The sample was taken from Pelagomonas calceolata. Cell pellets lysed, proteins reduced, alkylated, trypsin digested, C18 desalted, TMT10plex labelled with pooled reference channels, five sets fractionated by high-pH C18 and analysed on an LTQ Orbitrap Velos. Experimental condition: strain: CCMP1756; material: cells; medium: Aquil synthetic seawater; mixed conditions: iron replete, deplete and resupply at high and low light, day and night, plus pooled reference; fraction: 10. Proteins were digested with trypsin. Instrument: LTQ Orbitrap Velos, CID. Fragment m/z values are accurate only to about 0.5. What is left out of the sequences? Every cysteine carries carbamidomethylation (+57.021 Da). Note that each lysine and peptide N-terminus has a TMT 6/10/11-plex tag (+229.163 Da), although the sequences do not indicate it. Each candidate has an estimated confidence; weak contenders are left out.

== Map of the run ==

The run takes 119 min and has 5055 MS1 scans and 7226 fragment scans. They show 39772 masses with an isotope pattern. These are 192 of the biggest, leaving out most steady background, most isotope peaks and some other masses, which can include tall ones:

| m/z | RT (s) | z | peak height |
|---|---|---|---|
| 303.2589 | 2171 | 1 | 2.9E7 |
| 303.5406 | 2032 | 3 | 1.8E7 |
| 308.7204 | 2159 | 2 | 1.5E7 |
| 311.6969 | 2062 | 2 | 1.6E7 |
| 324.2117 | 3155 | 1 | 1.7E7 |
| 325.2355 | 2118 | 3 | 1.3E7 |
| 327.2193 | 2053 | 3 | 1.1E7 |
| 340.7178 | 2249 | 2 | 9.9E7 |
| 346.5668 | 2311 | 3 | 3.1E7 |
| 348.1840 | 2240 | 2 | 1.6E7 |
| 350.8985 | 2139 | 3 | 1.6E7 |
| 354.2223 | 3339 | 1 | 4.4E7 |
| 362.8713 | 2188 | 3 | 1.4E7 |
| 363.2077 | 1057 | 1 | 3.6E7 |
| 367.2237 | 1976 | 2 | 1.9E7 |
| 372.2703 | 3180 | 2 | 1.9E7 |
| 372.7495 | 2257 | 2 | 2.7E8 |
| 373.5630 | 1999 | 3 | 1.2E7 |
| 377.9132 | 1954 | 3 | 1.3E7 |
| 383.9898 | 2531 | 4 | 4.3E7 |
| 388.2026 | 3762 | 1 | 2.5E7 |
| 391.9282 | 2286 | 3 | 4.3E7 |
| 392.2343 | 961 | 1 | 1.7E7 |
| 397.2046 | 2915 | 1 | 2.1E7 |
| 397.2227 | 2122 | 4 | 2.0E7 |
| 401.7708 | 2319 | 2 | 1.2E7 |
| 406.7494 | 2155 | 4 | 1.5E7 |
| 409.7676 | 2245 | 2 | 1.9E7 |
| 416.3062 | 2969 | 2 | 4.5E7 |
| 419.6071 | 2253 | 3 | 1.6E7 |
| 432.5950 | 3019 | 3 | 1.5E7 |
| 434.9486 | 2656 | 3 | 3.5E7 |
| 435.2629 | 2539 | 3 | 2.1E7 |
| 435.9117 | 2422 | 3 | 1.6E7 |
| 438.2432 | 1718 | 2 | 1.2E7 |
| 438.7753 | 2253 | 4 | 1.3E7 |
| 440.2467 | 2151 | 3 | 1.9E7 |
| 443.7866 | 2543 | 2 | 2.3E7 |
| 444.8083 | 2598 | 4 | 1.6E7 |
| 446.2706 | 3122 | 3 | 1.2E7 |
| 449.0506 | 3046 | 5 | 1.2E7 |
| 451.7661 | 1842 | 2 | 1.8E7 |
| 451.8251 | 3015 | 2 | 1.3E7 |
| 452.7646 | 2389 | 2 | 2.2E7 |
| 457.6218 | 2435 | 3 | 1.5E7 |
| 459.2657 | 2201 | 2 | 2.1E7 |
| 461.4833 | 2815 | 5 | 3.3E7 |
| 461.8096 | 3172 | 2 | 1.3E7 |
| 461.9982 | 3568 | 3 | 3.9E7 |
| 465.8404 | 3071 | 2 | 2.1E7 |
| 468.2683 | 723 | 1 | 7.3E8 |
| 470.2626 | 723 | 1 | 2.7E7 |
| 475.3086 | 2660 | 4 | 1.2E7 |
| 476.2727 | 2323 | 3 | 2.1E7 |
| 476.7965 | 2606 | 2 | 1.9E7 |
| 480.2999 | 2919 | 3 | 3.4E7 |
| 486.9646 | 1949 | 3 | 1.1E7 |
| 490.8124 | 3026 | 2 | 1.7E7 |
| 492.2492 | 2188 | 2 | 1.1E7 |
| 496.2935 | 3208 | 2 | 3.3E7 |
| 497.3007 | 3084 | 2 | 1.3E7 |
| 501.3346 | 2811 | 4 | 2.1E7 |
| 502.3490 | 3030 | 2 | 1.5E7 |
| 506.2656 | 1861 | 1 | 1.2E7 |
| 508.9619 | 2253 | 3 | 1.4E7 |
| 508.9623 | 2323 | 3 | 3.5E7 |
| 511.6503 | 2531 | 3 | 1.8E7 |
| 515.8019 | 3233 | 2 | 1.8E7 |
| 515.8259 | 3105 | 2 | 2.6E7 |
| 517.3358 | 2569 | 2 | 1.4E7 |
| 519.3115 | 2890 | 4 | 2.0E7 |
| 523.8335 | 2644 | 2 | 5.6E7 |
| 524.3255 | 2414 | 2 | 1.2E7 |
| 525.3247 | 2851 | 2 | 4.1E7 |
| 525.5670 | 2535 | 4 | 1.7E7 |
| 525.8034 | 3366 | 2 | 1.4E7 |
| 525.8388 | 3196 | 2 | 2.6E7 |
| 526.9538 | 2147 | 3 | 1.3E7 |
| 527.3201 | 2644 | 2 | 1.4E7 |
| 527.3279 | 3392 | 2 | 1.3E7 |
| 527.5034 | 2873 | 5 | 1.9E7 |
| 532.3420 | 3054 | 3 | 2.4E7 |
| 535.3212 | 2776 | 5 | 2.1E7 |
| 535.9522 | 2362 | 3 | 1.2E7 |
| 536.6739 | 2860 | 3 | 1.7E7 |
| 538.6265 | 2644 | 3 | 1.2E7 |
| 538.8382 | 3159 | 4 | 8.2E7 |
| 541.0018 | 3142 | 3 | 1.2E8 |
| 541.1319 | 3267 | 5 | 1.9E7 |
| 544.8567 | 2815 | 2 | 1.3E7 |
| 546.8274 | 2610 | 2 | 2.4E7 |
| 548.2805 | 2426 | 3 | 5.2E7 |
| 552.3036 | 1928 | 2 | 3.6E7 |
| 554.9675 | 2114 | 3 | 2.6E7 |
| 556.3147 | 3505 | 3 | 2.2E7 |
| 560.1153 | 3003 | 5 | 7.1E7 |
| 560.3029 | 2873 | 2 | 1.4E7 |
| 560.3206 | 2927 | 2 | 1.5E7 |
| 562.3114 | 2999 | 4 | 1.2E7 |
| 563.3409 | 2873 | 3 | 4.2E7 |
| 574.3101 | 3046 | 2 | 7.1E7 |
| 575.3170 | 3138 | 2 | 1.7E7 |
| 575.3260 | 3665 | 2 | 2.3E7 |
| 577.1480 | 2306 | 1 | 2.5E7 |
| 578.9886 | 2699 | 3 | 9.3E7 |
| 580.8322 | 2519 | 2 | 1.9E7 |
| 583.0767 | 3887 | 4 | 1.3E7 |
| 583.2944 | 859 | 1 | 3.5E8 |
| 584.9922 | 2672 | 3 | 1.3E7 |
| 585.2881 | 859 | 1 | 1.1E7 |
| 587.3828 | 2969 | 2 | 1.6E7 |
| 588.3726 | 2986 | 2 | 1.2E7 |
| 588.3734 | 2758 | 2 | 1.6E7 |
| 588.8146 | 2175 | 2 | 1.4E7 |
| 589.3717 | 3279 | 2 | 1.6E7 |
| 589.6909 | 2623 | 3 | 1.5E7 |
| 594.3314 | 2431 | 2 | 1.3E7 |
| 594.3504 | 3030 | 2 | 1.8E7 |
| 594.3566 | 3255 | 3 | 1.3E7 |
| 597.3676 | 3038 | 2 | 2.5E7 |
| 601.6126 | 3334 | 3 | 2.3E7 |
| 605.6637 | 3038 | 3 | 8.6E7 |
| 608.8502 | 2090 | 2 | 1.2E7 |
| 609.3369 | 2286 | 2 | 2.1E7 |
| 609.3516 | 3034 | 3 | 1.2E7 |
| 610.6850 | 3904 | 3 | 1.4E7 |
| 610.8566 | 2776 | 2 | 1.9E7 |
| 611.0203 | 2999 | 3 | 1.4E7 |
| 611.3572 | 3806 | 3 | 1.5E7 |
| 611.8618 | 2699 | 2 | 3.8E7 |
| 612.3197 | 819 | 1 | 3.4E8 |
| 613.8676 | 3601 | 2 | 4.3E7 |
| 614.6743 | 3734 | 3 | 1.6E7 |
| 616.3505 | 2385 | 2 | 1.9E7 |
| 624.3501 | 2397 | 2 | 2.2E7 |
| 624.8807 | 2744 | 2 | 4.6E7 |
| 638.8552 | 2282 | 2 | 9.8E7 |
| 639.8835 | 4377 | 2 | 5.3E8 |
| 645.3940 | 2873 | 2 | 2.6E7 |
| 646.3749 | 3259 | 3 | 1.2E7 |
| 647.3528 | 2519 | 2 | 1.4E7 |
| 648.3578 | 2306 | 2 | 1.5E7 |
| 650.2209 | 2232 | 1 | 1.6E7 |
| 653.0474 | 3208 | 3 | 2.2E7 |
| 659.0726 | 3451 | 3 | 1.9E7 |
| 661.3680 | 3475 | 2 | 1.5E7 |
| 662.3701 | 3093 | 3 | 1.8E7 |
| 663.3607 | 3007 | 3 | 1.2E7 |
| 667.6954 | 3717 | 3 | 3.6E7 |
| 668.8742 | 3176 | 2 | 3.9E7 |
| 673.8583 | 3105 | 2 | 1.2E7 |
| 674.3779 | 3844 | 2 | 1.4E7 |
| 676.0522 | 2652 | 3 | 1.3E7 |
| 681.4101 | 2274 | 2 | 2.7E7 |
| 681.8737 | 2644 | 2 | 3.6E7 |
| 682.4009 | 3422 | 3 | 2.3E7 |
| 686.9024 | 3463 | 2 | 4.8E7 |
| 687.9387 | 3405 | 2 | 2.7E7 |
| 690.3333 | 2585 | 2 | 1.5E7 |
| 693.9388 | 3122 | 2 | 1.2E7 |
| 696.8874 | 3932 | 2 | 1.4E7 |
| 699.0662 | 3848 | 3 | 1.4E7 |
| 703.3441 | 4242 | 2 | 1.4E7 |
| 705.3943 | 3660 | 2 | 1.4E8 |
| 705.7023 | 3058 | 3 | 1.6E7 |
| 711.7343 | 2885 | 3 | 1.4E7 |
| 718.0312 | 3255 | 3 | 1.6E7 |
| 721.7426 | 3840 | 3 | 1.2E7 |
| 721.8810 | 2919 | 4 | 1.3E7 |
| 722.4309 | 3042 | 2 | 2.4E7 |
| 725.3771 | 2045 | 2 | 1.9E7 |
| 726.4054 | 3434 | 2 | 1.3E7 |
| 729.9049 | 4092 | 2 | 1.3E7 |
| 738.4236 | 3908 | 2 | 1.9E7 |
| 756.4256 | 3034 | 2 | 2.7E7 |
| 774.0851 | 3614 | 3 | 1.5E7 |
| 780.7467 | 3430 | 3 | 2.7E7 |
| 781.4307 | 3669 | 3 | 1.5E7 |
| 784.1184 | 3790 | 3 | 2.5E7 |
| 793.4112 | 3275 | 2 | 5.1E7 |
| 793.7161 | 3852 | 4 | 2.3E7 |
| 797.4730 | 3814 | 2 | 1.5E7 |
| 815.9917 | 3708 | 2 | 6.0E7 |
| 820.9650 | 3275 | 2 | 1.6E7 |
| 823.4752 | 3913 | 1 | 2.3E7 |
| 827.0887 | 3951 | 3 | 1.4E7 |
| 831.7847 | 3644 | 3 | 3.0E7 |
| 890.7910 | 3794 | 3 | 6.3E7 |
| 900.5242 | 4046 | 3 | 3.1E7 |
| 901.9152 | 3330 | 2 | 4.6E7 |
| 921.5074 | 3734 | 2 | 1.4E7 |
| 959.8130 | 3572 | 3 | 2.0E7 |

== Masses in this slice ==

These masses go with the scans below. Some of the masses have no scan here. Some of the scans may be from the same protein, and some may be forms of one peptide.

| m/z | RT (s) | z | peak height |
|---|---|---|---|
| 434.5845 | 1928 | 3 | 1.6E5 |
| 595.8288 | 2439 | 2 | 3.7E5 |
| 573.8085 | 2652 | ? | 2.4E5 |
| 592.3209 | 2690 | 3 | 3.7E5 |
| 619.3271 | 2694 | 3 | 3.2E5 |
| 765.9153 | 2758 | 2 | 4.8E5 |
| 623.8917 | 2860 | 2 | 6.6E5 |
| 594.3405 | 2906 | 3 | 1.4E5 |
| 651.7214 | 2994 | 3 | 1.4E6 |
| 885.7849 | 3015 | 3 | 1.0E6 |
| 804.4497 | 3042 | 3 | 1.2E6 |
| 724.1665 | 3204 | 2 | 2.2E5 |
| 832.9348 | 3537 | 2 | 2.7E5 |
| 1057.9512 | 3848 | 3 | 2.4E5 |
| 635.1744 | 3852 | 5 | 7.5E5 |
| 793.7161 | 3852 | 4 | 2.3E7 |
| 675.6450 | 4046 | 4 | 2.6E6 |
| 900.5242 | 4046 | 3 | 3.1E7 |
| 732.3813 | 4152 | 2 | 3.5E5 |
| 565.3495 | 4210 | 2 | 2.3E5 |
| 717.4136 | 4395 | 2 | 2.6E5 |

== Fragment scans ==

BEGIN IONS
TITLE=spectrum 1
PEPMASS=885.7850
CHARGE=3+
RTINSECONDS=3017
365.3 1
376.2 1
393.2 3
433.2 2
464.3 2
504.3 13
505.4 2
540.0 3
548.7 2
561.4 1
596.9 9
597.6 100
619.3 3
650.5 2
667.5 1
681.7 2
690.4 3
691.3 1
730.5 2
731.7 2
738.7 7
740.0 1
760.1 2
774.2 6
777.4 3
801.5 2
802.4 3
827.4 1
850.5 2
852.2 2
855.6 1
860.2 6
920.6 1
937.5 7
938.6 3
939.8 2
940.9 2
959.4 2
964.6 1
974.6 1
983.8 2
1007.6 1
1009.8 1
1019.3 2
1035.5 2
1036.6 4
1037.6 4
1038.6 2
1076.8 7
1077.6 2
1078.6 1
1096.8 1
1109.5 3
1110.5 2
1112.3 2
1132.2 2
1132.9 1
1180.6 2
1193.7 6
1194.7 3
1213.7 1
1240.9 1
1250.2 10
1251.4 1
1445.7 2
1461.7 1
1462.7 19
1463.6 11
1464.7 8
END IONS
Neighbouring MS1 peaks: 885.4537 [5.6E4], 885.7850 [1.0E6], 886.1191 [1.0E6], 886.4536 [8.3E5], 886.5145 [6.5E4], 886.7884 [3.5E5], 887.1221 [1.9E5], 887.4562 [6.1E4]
Candidates: {"YAWKADPANAGDCSADAGK": 0.99}
Ions assigned: 393.2 (b(1)); 433.2 (y(2)); 464.3 (b(2)); 504.3 (y(3)); 505.4 (y(3) iso1); 540.0 (b(5)(2+)); 597.6 (b(6)(2+)); 619.3 (y(4)); 690.4 (y(5)); 691.3 (y(5) iso1); 738.7 (b(9)(2+)); 774.2 (b(10)(2+)); 777.4 (y(6)); 802.4 (b(11)(2+)); 860.2 (b(12)(2+)); 937.5 (y(7)); 938.6 (y(7) iso1); 1035.5 (y(8)-17); 1109.5 (y(9)); 1110.5 (y(9) iso1); 1180.6 (y(10)); 1193.7 (b(6)); 1194.7 (b(6) iso1); 1462.7 (y(13)); 1463.6 (y(13) iso1)

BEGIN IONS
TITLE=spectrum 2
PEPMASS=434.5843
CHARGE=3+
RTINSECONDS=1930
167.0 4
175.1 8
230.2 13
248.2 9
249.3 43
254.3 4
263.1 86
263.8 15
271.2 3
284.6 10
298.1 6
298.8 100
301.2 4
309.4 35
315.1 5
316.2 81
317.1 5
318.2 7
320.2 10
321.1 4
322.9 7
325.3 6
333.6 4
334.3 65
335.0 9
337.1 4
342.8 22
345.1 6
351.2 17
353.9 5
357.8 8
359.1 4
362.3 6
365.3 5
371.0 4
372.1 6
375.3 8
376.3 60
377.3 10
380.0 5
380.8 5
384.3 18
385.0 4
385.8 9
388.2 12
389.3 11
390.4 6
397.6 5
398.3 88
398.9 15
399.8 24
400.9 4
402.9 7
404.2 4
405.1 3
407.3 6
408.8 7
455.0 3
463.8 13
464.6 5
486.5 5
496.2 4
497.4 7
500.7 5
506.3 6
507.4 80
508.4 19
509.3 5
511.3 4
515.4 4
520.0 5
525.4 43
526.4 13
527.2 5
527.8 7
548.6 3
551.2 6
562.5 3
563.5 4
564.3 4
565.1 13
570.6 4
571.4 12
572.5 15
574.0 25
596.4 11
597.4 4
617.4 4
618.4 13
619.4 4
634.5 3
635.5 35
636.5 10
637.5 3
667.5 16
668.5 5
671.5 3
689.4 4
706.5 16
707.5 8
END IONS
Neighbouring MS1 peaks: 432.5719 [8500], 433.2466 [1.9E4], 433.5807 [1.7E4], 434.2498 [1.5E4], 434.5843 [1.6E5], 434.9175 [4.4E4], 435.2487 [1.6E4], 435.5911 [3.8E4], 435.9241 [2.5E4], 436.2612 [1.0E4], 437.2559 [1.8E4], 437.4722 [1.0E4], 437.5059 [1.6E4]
Candidates: {"ASHAAQMK": 0.99}
Ions assigned: 263.1 (b(3)(2+)); 298.8 (b(4)(2+)); 301.2 (b(1)); 334.3 (b(5)(2+)); 376.3 (y(1)); 377.3 (y(1) iso1); 398.3 (b(6)(2+)); 463.8 (b(7)(2+)); 507.4 (y(2)); 508.4 (y(2) iso1); 525.4 (b(3)); 526.4 (b(3) iso1); 596.4 (b(4)); 597.4 (b(4) iso1); 618.4 (y(3)-17); 619.4 (y(3)-17 iso1); 635.5 (y(3)); 636.5 (y(3) iso1); 667.5 (b(5)); 668.5 (b(5) iso1); 706.5 (y(4)); 707.5 (y(4) iso1)

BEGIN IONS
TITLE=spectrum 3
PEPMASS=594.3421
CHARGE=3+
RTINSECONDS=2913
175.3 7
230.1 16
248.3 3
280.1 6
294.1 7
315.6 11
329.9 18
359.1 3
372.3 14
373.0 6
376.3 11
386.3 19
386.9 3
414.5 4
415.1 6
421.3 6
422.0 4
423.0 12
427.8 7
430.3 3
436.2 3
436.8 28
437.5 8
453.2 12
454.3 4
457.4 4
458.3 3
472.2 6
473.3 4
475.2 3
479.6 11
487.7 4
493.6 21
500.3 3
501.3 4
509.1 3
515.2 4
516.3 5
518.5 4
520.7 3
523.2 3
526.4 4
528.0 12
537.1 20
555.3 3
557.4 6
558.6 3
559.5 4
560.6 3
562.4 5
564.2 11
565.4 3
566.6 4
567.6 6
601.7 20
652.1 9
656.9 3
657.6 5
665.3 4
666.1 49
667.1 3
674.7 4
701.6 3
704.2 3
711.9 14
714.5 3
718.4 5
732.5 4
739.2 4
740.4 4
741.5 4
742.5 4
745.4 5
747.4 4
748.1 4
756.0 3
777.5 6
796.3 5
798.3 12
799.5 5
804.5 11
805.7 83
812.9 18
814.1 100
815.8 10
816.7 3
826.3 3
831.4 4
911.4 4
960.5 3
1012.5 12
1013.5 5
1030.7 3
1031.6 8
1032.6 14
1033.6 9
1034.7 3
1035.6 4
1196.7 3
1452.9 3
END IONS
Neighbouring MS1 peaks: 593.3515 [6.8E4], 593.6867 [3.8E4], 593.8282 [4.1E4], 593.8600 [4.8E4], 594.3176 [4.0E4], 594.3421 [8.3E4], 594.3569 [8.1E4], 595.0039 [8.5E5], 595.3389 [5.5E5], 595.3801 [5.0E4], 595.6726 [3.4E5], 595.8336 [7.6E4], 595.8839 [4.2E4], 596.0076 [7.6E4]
Candidates: not identified

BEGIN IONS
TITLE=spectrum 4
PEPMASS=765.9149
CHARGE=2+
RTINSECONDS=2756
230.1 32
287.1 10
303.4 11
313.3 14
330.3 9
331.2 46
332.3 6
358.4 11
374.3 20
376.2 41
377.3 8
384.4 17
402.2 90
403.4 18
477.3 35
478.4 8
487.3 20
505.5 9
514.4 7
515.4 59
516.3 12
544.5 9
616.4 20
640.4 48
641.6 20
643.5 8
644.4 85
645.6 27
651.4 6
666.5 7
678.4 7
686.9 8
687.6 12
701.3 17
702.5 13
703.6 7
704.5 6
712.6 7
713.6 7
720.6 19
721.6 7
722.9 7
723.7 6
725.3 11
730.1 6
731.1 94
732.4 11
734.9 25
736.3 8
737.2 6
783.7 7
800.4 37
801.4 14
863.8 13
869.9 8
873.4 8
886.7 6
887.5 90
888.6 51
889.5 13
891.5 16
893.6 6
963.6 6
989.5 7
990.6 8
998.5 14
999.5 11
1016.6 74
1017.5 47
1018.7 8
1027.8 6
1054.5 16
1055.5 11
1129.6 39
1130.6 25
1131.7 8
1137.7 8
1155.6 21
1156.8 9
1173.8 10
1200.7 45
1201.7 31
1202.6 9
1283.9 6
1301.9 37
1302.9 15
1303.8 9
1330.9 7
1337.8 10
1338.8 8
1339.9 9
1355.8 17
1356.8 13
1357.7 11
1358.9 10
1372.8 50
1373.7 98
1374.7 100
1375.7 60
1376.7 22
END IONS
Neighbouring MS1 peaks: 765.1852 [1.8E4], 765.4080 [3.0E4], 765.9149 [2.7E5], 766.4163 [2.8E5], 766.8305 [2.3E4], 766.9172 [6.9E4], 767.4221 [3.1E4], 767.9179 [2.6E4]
Candidates: {"TAIESCYTK": 0.99}
Ions assigned: 303.4 (a(1)); 331.2 (b(1)); 374.3 (a(2)); 376.2 (y(1)); 377.3 (y(1) iso1); 402.2 (b(2)); 403.4 (b(2) iso1); 477.3 (y(2)); 478.4 (y(2) iso1); 487.3 (a(3)); 515.4 (b(3)); 516.3 (b(3) iso1); 616.4 (a(4)); 640.4 (y(3)); 641.6 (y(3) iso1); 644.4 (b(4)); 645.6 (b(4) iso1); 800.4 (y(4)); 801.4 (y(4) iso1); 873.4 (b(6)-18); 887.5 (y(5)); 888.6 (y(5) iso1); 891.5 (b(6)); 998.5 (y(6)-18); 1016.6 (y(6)); 1017.5 (y(6) iso1); 1054.5 (b(7)); 1055.5 (b(7) iso1); 1129.6 (y(7)); 1130.6 (y(7) iso1); 1137.7 (b(8)-18); 1155.6 (b(8)); 1156.8 (b(8) iso1); 1200.7 (y(8)); 1201.7 (y(8) iso1)

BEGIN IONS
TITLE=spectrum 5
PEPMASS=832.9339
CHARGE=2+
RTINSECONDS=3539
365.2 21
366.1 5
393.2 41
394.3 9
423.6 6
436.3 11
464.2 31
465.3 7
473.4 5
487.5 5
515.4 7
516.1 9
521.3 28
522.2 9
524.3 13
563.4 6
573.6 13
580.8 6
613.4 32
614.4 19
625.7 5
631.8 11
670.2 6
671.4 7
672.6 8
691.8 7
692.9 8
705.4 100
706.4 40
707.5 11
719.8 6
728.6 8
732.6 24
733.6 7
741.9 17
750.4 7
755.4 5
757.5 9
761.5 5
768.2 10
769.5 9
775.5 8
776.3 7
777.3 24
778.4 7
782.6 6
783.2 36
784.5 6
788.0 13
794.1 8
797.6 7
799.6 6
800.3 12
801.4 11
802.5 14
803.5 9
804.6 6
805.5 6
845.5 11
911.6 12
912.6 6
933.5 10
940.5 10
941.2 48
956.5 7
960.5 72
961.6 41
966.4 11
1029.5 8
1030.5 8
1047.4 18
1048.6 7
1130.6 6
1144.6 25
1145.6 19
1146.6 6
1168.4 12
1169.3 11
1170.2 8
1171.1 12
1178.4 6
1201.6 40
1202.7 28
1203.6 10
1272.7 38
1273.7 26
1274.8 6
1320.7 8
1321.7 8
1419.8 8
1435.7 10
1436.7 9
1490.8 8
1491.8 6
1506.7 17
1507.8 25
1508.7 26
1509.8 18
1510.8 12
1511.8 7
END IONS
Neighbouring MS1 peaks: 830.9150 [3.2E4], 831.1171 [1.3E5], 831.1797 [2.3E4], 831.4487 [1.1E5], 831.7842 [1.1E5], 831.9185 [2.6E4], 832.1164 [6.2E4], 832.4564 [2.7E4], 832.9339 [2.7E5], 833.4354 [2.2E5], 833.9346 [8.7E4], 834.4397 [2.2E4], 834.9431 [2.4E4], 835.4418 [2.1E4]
Candidates: {"YAGPNLDSMAAVAR": 0.99}
Ions assigned: 365.2 (a(1)); 393.2 (b(1)); 394.3 (b(1) iso1); 436.3 (a(2)); 464.2 (b(2)); 465.3 (b(2) iso1); 521.3 (b(3)); 522.2 (b(3) iso1); 524.3 (y(10)(2+)); 705.4 (y(7)); 706.4 (y(7) iso1); 845.5 (b(6)); 933.5 (y(9)); 960.5 (b(7)); 961.6 (b(7) iso1); 1030.5 (b(8)-17 or y(10)-17); 1047.4 (y(10) or b(8)); 1144.6 (y(11)); 1145.6 (y(11) iso1); 1201.6 (y(12)); 1202.7 (y(12) iso1); 1272.7 (y(13)); 1273.7 (y(13) iso1); 1320.7 (b(11)); 1321.7 (b(11) iso1); 1419.8 (b(12)); 1490.8 (b(13)); 1491.8 (b(13) iso1)

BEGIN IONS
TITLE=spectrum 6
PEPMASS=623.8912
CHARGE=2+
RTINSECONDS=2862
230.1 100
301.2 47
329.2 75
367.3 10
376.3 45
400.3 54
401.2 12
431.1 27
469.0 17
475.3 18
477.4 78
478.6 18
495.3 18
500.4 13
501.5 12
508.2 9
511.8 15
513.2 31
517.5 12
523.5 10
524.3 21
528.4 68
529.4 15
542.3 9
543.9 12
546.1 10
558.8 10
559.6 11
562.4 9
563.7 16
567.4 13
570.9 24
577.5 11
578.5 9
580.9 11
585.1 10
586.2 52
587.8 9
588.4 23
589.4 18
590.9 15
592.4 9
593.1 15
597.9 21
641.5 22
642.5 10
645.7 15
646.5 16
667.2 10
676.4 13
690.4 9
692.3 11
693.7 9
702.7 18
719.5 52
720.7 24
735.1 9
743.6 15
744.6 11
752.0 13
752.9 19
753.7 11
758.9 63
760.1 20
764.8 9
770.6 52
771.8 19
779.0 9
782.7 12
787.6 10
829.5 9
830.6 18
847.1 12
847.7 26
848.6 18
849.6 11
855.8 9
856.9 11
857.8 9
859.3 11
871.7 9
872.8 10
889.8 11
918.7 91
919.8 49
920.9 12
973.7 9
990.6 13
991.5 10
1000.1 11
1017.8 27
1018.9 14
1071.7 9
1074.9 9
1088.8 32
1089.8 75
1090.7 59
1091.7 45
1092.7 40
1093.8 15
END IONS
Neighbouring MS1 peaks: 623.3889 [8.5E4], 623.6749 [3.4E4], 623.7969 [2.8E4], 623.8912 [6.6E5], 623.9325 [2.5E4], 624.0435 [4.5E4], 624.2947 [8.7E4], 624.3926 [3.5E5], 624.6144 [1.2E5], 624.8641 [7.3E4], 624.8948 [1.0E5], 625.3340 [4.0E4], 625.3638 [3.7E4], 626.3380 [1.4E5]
Candidates: {"VAQLETK": 0.85}
Ions assigned: 301.2 (a(1)); 329.2 (b(1)); 376.3 (y(1)); 400.3 (b(2)); 401.2 (b(2) iso1); 477.4 (y(2)); 478.6 (y(2) iso1); 500.4 (a(3)); 528.4 (b(3)); 529.4 (b(3) iso1); 588.4 (y(3)-18); 641.5 (b(4)); 642.5 (b(4) iso1); 719.5 (y(4)); 720.7 (y(4) iso1); 770.6 (b(5)); 771.8 (b(5) iso1); 829.5 (y(5)-18); 847.7 (y(5)); 848.6 (y(5) iso1); 918.7 (y(6)); 919.8 (y(6) iso1)

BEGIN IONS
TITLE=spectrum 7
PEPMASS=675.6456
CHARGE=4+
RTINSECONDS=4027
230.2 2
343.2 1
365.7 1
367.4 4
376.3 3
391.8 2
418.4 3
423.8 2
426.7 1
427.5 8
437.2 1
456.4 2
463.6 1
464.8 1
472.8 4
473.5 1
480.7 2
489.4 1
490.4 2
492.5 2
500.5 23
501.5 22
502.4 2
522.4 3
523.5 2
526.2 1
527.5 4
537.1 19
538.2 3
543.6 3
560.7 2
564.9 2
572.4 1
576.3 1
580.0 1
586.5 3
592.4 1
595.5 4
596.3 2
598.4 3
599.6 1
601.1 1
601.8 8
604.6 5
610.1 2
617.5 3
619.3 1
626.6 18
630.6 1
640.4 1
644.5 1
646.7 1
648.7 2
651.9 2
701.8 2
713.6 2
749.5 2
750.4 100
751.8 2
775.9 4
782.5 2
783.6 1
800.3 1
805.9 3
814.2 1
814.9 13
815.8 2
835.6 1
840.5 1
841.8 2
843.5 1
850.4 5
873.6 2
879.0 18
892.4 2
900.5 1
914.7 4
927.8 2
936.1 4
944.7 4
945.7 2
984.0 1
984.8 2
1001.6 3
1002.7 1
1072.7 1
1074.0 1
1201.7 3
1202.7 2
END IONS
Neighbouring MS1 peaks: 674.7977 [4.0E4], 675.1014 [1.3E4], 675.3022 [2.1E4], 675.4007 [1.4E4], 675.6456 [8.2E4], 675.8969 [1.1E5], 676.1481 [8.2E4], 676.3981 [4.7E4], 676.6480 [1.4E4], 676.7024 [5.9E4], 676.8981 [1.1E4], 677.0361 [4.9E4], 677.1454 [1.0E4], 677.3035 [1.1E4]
Candidates: {"IIAADCAGAEPVIDDIIKK": 0.99}
Ions assigned: 367.4 (y(2)(2+)); 376.3 (y(1)); 456.4 (b(2)); 500.5 (y(9)(3+)); 527.5 (b(3)); 537.1 (b(9)(2+)); 543.6 (y(10)(3+)); 595.5 (y(6)(2+)); 598.4 (b(4)); 599.6 (b(4) iso1); 601.8 (b(10)(2+)); 713.6 (b(5)); 750.4 (y(9)(2+)); 814.9 (y(10)(2+)); 850.4 (y(11)(2+)); 944.7 (b(7)); 945.7 (b(7) iso1); 1001.6 (b(8)); 1002.7 (b(8) iso1); 1201.7 (b(10)); 1202.7 (b(10) iso1)

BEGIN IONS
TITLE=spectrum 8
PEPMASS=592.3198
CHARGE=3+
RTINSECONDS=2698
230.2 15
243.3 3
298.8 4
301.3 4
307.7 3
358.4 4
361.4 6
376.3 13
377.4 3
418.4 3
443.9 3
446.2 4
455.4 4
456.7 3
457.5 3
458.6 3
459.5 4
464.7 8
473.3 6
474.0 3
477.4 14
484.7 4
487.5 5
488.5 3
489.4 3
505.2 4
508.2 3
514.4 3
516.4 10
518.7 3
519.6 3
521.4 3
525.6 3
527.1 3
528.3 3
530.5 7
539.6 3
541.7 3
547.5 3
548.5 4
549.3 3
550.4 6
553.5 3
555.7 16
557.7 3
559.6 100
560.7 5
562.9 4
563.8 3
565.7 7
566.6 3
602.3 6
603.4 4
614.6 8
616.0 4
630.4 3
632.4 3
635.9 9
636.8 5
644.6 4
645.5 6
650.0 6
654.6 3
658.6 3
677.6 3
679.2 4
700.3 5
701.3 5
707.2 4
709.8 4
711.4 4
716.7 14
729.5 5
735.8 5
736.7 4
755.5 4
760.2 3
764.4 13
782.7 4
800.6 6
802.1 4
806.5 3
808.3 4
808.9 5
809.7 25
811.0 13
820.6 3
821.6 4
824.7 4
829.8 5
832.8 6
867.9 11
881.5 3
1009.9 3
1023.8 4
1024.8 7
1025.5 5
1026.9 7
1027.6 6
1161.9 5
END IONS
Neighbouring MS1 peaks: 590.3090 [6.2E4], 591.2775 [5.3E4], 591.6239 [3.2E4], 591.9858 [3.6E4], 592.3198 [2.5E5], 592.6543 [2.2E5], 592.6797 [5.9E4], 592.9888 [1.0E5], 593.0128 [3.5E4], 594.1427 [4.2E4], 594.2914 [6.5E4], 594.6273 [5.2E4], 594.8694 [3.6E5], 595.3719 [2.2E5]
Candidates: {"SGITGALGCDHTK": 0.99}
Ions assigned: 376.3 (y(1)); 377.4 (y(1) iso1); 477.4 (y(2)); 487.5 (b(3)); 614.6 (y(3)); 635.9 (y(10)-18(2+)); 645.5 (b(5)); 716.7 (b(6)); 729.5 (y(4))

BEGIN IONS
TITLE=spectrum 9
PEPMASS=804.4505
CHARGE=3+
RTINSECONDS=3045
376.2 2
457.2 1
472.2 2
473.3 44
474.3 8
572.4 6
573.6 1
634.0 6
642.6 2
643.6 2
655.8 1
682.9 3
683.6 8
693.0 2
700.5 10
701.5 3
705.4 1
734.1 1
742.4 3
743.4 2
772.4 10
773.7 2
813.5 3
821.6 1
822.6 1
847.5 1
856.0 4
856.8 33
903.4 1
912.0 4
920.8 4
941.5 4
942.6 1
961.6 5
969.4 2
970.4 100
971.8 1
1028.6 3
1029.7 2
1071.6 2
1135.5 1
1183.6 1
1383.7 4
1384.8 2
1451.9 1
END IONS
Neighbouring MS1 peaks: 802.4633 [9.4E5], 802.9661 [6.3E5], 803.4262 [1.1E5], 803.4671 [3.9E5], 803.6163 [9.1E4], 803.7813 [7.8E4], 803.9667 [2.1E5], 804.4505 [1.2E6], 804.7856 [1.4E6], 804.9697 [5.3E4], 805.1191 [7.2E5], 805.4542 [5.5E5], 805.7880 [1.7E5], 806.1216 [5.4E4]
Candidates: {"GGGNQVAQGGQTVTNIQVPK": 0.99}
Ions assigned: 376.2 (y(1)); 473.3 (y(2)); 474.3 (y(2) iso1); 572.4 (y(3)); 573.6 (y(3) iso1); 634.0 (b(12)-18(2+)); 700.5 (y(4)); 701.5 (y(4) iso1); 742.4 (b(6)); 743.4 (b(6) iso1); 856.8 (b(16)(2+)); 920.8 (b(17)(2+)); 941.5 (b(8)); 942.6 (b(8) iso1); 970.4 (b(18)(2+)); 1028.6 (y(7)); 1029.7 (y(7) iso1); 1183.6 (b(11)); 1383.7 (b(13)); 1384.8 (b(13) iso1)

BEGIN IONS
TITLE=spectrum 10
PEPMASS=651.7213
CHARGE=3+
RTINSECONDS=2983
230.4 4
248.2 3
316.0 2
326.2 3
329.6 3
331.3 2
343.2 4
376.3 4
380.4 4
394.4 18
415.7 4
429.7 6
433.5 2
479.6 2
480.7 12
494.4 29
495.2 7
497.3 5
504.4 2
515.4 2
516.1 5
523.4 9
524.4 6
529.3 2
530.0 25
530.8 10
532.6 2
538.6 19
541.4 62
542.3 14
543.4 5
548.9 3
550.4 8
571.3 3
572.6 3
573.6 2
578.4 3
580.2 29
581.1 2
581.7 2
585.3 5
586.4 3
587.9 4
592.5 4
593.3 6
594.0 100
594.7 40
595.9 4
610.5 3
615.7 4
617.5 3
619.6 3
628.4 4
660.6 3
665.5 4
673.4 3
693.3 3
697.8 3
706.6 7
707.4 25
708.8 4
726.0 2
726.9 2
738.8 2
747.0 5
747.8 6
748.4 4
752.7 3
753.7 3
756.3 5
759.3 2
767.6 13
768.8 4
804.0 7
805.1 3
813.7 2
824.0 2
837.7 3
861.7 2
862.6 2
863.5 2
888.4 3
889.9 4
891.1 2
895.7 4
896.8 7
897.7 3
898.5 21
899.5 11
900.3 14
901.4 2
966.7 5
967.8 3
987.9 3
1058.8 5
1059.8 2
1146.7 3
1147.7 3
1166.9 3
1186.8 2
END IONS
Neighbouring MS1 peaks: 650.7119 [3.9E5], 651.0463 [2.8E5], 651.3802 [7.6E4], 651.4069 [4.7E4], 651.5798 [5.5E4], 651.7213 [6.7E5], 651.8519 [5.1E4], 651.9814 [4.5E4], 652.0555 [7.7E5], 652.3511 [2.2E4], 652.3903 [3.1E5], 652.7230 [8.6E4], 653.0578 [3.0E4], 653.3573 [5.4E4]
Candidates: {"KAEAEAQLIPTPAR": 0.99}
Ions assigned: 343.2 (y(3)); 394.4 (b(3)(2+)); 494.4 (b(5)(2+)); 523.4 (y(5)-18); 530.0 (b(6)(2+)); 541.4 (y(5)); 542.3 (y(5) iso1); 594.0 (b(7)(2+)); 707.4 (b(9)(2+)); 767.6 (y(7)); 895.7 (y(8)); 966.7 (y(9)); 967.8 (y(9) iso1); 1186.8 (b(7))

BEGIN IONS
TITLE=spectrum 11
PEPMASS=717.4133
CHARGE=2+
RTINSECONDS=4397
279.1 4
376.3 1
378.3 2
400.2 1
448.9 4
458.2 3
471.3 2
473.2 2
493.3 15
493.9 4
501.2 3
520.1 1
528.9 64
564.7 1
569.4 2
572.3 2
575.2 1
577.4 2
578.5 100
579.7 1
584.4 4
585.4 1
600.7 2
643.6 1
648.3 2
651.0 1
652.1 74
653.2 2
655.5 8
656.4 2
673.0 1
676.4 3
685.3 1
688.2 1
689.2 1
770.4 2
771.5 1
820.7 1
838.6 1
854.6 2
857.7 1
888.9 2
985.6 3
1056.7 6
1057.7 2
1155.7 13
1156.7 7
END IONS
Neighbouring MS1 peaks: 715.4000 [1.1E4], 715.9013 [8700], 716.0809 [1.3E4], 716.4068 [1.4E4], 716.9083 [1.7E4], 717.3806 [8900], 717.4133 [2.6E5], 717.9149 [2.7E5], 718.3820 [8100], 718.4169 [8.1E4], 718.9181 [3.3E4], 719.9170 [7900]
Candidates: {"AVALADSGAAVFI": 0.90}
Ions assigned: 279.1 (y(2)); 577.4 (y(6)); 584.4 (b(4)); 585.4 (b(4) iso1); 655.5 (b(5)); 656.4 (b(5) iso1); 985.6 (b(9)); 1056.7 (b(10)); 1057.7 (b(10) iso1); 1155.7 (b(11)); 1156.7 (b(11) iso1)

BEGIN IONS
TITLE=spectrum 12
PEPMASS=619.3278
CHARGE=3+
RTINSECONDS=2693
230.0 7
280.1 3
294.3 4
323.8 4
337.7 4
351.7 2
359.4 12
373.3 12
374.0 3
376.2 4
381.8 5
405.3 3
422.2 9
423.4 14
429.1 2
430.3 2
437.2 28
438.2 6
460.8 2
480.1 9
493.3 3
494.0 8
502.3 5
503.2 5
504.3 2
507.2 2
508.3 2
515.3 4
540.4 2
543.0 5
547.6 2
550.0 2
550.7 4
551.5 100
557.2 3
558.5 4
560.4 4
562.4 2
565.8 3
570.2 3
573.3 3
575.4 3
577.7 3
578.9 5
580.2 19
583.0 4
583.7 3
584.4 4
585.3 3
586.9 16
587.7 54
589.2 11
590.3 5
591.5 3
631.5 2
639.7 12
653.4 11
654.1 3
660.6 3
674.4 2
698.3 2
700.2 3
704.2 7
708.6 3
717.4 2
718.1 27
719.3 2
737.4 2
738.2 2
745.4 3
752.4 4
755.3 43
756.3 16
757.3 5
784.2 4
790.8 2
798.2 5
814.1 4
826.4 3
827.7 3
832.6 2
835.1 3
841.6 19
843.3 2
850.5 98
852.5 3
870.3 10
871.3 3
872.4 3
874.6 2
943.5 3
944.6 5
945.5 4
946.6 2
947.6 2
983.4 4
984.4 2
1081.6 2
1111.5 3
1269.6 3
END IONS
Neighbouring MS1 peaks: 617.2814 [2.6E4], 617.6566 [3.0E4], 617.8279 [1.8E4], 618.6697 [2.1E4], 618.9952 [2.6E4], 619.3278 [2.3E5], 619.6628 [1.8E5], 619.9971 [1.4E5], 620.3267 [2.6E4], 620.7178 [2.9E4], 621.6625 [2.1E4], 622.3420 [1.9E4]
Candidates: {"KSAQLDGFECSR": 0.99}
Ions assigned: 373.3 (b(3)(2+)); 422.2 (y(3)); 437.2 (b(4)(2+)); 494.0 (b(5)(2+)); 551.5 (b(6)(2+)); 580.2 (b(7)(2+)); 653.4 (b(8)(2+)); 674.4 (b(2)); 698.3 (y(5)); 718.1 (b(9)(2+)); 745.4 (b(3)); 755.3 (y(6)); 756.3 (y(6) iso1); 841.6 (b(11)(2+)); 870.3 (y(7)); 871.3 (y(7) iso1); 983.4 (y(8)); 984.4 (y(8) iso1); 1111.5 (y(9)); 1269.6 (y(11))

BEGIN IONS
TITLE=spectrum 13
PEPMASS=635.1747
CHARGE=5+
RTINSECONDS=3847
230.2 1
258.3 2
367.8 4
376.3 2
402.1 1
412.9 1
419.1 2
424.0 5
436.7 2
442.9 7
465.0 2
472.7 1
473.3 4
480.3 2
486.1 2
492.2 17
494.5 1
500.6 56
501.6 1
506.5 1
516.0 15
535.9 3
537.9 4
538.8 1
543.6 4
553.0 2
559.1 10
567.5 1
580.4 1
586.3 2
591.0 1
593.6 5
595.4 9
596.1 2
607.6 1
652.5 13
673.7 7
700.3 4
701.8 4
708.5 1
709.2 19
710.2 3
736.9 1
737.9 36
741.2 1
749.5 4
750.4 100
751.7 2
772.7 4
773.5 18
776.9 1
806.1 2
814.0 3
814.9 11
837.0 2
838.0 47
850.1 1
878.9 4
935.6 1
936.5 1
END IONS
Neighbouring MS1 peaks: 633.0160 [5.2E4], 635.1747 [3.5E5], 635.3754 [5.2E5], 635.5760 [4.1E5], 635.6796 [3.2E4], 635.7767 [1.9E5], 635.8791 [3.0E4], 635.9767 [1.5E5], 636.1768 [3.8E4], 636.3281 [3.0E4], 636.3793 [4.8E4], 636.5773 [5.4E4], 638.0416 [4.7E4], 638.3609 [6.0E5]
Compared with scan 7, the neutral mass is about 472.28 Da heavier. Shared peaks include that scan's y(1), y(6)(2+), y(9)(2+) and y(10)(2+).
Candidates: {"DKIIAADCAGAEPVIDDIIKK": 0.99}
Ions assigned: 376.3 (y(1)); 424.0 (y(3)(2+)); 465.0 (b(4)(2+)); 500.6 (b(5)(2+)); 535.9 (b(6)(2+)); 595.4 (y(6)(2+)); 709.2 (b(9)(2+)); 737.9 (b(10)(2+)); 750.4 (y(9)(2+)); 814.9 (y(10)(2+))

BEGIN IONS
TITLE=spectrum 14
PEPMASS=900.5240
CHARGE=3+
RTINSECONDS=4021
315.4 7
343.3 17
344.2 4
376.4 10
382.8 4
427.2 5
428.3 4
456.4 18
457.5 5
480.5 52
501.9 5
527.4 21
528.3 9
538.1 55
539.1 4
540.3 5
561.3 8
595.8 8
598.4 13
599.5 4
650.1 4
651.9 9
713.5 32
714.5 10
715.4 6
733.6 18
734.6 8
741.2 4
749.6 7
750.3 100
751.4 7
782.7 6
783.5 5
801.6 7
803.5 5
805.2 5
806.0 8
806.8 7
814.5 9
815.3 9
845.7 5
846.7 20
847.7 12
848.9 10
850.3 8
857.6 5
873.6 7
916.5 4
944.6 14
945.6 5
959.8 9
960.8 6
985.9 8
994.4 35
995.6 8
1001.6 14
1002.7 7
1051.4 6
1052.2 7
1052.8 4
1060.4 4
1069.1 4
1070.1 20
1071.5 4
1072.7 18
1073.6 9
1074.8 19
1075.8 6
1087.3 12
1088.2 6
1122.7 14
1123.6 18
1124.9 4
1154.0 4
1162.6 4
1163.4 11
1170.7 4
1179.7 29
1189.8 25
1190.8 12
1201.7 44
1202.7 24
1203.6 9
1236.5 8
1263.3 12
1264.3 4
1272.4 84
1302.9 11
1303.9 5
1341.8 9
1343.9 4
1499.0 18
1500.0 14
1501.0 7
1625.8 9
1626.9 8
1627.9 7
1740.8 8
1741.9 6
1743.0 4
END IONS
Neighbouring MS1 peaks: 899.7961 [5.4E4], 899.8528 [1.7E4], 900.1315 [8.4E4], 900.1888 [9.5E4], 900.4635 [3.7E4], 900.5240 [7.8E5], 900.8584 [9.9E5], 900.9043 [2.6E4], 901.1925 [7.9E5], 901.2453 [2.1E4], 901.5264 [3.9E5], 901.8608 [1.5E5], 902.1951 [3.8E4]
Same neutral mass as scan 7, at another charge and at about the same time. Shared peaks include that scan's b(4), b(5), b(7), b(8), b(10), y(1), y(9)(2+) and y(10)(2+).
Candidates: {"IIAADCAGAEPVIDDIIKK": 0.99}
Ions assigned: 343.3 (b(1)); 376.4 (y(1)); 456.4 (b(2)); 457.5 (b(2) iso1); 480.5 (y(4)(2+)); 527.4 (b(3)); 528.3 (b(3) iso1); 538.1 (y(5)(2+)); 598.4 (b(4)); 599.5 (b(4) iso1); 650.1 (b(11)(2+)); 651.9 (y(7)(2+)); 713.5 (b(5)); 714.5 (b(5) iso1); 733.6 (y(2)); 734.6 (y(2) iso1); 750.3 (y(9)(2+)); 814.5 (y(10)(2+)); 846.7 (y(3)); 847.7 (y(3) iso1); 873.6 (b(6)); 916.5 (a(7)); 944.6 (b(7)); 945.6 (b(7) iso1); 959.8 (y(4)); 960.8 (y(4) iso1); 994.4 (y(14)(2+)); 1001.6 (b(8)); 1002.7 (b(8) iso1); 1072.7 (b(9)); 1073.6 (b(9) iso1); 1074.8 (y(5)); 1075.8 (y(5) iso1); 1087.3 (y(16)(2+)); 1122.7 (y(17)(2+)); 1189.8 (y(6)); 1190.8 (y(6) iso1); 1201.7 (b(10)); 1202.7 (b(10) iso1); 1302.9 (y(7)); 1303.9 (y(7) iso1); 1499.0 (y(9)); 1500.0 (y(9) iso1); 1625.8 (b(14)); 1626.9 (b(14) iso1); 1740.8 (b(15)); 1741.9 (b(15) iso1)

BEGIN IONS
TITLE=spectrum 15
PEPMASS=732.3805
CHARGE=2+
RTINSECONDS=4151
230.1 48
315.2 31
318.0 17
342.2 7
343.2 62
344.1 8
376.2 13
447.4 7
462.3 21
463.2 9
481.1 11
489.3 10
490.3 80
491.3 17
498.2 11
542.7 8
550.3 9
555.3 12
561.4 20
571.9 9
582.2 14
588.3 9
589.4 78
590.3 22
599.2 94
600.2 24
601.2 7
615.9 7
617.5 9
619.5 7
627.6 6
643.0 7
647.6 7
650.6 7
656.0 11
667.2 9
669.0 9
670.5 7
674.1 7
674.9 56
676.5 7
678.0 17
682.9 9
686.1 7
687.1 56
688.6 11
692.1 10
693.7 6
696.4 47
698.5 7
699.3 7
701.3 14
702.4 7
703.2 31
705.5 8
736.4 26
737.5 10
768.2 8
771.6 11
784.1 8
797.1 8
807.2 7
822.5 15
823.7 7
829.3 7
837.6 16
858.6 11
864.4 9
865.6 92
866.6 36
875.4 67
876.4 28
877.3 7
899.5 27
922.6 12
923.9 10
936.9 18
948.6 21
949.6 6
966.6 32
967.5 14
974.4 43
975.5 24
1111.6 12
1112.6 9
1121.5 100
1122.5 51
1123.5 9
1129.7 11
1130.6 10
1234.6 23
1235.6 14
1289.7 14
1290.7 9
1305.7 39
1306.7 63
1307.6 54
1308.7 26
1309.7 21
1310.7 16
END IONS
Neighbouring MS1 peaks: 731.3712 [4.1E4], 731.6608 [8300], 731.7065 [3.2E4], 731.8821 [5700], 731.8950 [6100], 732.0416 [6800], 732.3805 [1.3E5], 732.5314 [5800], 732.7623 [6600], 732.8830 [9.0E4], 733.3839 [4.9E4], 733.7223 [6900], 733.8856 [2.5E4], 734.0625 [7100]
Candidates: {"LFVFETYCR": 0.99}
Ions assigned: 315.2 (a(1)); 343.2 (b(1)); 462.3 (a(2)); 481.1 (y(3)-17); 490.3 (b(2)); 491.3 (b(2) iso1); 498.2 (y(3)); 561.4 (a(3)); 582.2 (y(4)-17); 589.4 (b(3)); 590.3 (b(3) iso1); 599.2 (y(4)); 600.2 (y(4) iso1); 736.4 (b(4)); 737.5 (b(4) iso1); 865.6 (b(5)); 866.6 (b(5) iso1); 875.4 (y(6)); 876.4 (y(6) iso1); 948.6 (b(6)-18); 949.6 (b(6)-18 iso1); 966.6 (b(6)); 967.5 (b(6) iso1); 974.4 (y(7)); 975.5 (y(7) iso1); 1111.6 (b(7)-18); 1112.6 (b(7)-18 iso1); 1121.5 (y(8)); 1122.5 (y(8) iso1); 1129.7 (b(7)); 1289.7 (b(8)); 1290.7 (b(8) iso1)

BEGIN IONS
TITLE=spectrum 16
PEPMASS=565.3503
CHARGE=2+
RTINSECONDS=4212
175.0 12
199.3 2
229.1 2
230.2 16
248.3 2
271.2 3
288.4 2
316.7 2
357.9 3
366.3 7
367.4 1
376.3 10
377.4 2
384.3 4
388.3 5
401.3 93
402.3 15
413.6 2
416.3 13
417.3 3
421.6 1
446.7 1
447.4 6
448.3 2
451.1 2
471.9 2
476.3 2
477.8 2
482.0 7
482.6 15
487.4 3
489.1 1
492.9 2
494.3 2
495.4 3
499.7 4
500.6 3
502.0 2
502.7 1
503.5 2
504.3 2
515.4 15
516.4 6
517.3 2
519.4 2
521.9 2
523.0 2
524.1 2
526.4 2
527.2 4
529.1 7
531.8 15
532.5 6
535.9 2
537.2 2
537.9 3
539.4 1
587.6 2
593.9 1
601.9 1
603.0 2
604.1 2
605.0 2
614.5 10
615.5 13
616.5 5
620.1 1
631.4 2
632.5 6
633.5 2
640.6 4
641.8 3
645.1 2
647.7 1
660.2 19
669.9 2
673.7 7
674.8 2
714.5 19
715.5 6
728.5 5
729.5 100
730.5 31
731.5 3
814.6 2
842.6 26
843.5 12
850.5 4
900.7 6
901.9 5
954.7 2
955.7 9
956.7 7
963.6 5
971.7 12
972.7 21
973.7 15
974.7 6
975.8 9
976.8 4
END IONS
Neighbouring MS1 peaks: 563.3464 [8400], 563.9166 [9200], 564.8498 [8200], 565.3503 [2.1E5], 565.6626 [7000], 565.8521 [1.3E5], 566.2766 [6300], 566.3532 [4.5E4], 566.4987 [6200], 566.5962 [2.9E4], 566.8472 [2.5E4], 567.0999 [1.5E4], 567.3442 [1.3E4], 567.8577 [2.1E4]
Candidates: {"WVVDLIR": 0.98}
Ions assigned: 271.2 (y(2)-17); 384.3 (y(3)-17); 388.3 (a(1)); 401.3 (y(3)); 402.3 (y(3) iso1); 416.3 (b(1)); 417.3 (b(1) iso1); 487.4 (a(2)); 515.4 (b(2)); 614.5 (b(3)); 615.5 (y(5)); 616.5 (y(5) iso1); 714.5 (y(6)); 715.5 (y(6) iso1); 729.5 (b(4)); 730.5 (b(4) iso1); 842.6 (b(5)); 843.5 (b(5) iso1); 955.7 (b(6))

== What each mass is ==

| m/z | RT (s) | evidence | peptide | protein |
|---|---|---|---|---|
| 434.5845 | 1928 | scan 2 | ASHAAQMK | Uncharacterized protein (A0A8J2WXI3) |
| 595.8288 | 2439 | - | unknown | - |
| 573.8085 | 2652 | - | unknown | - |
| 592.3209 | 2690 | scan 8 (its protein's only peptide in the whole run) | SGITGALGCDHTK | Annexin (A0A7S4E6L5) (rests on one peptide) |
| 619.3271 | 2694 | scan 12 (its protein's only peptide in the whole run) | KSAQLDGFECSR | DUF1805 domain-containing protein (A0A8J2SQI4) (rests on one peptide) |
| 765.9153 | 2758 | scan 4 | TAIESCYTK | Mannan endo-1,6-alpha-mannosidase (A0A8J2SAQ3) |
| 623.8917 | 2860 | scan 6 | VAQLETK | Uncharacterized protein (A0A8J2WXI3) |
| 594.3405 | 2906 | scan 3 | unknown | - |
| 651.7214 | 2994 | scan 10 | KAEAEAQLIPTPAR | Uncharacterized protein (A0A8J2SS21) |
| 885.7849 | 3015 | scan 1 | YAWKADPANAGDCSADAGK | Mannan endo-1,6-alpha-mannosidase (A0A8J2SAQ3) |
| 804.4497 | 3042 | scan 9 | GGGNQVAQGGQTVTNIQVPK | Uncharacterized protein (A0A8J2SS21) |
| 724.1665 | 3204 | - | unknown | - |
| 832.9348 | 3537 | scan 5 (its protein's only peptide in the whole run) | YAGPNLDSMAAVAR | PCI domain-containing protein (A0A7S4A0C2) (rests on one peptide) |
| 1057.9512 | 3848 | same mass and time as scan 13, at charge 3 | DKIIAADCAGAEPVIDDIIKK | Mannan endo-1,6-alpha-mannosidase (A0A8J2SAQ3) |
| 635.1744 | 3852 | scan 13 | DKIIAADCAGAEPVIDDIIKK | Mannan endo-1,6-alpha-mannosidase (A0A8J2SAQ3) |
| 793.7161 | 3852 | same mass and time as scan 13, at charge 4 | DKIIAADCAGAEPVIDDIIKK | Mannan endo-1,6-alpha-mannosidase (A0A8J2SAQ3) |
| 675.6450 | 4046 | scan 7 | IIAADCAGAEPVIDDIIKK | Mannan endo-1,6-alpha-mannosidase (A0A8J2SAQ3) |
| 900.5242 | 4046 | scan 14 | IIAADCAGAEPVIDDIIKK | Mannan endo-1,6-alpha-mannosidase (A0A8J2SAQ3) |
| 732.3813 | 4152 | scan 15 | LFVFETYCR | Eukaryotic translation initiation factor 3 subunit E (A0A8J2X072) |
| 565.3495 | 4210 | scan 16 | WVVDLIR | Eukaryotic translation initiation factor 3 subunit E (A0A8J2X072) |
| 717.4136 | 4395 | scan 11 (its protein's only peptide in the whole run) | AVALADSGAAVFI | TAF6 C-terminal HEAT repeat domain-containing protein (A0A8J2SGR1) (rests on one peptide) |

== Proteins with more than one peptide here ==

- Scans 1, 4, 7, 13 and 14: 4 peptides of Mannan endo-1,6-alpha-mannosidase (PECAL_2P09050, A0A8J2SAQ3). These scans cover residues 272-292, 304-322 and 381-389 of its 469 residues.
- Scans 2 and 6: 2 peptides of Uncharacterized protein (PECAL_2P29620, A0A8J2WXI3). These scans cover residues 306-312 and 625-632 of its 1077 residues.
- Scans 9 and 10: 2 peptides of Uncharacterized protein (PECAL_4P07370, A0A8J2SS21). These scans cover residues 28-47 and 70-83 of its 163 residues.
- Scans 15 and 16: 2 peptides of Eukaryotic translation initiation factor 3 subunit E (PECAL_2P20220, A0A8J2X072). These scans cover residues 355-363 and 387-393 of its 447 residues.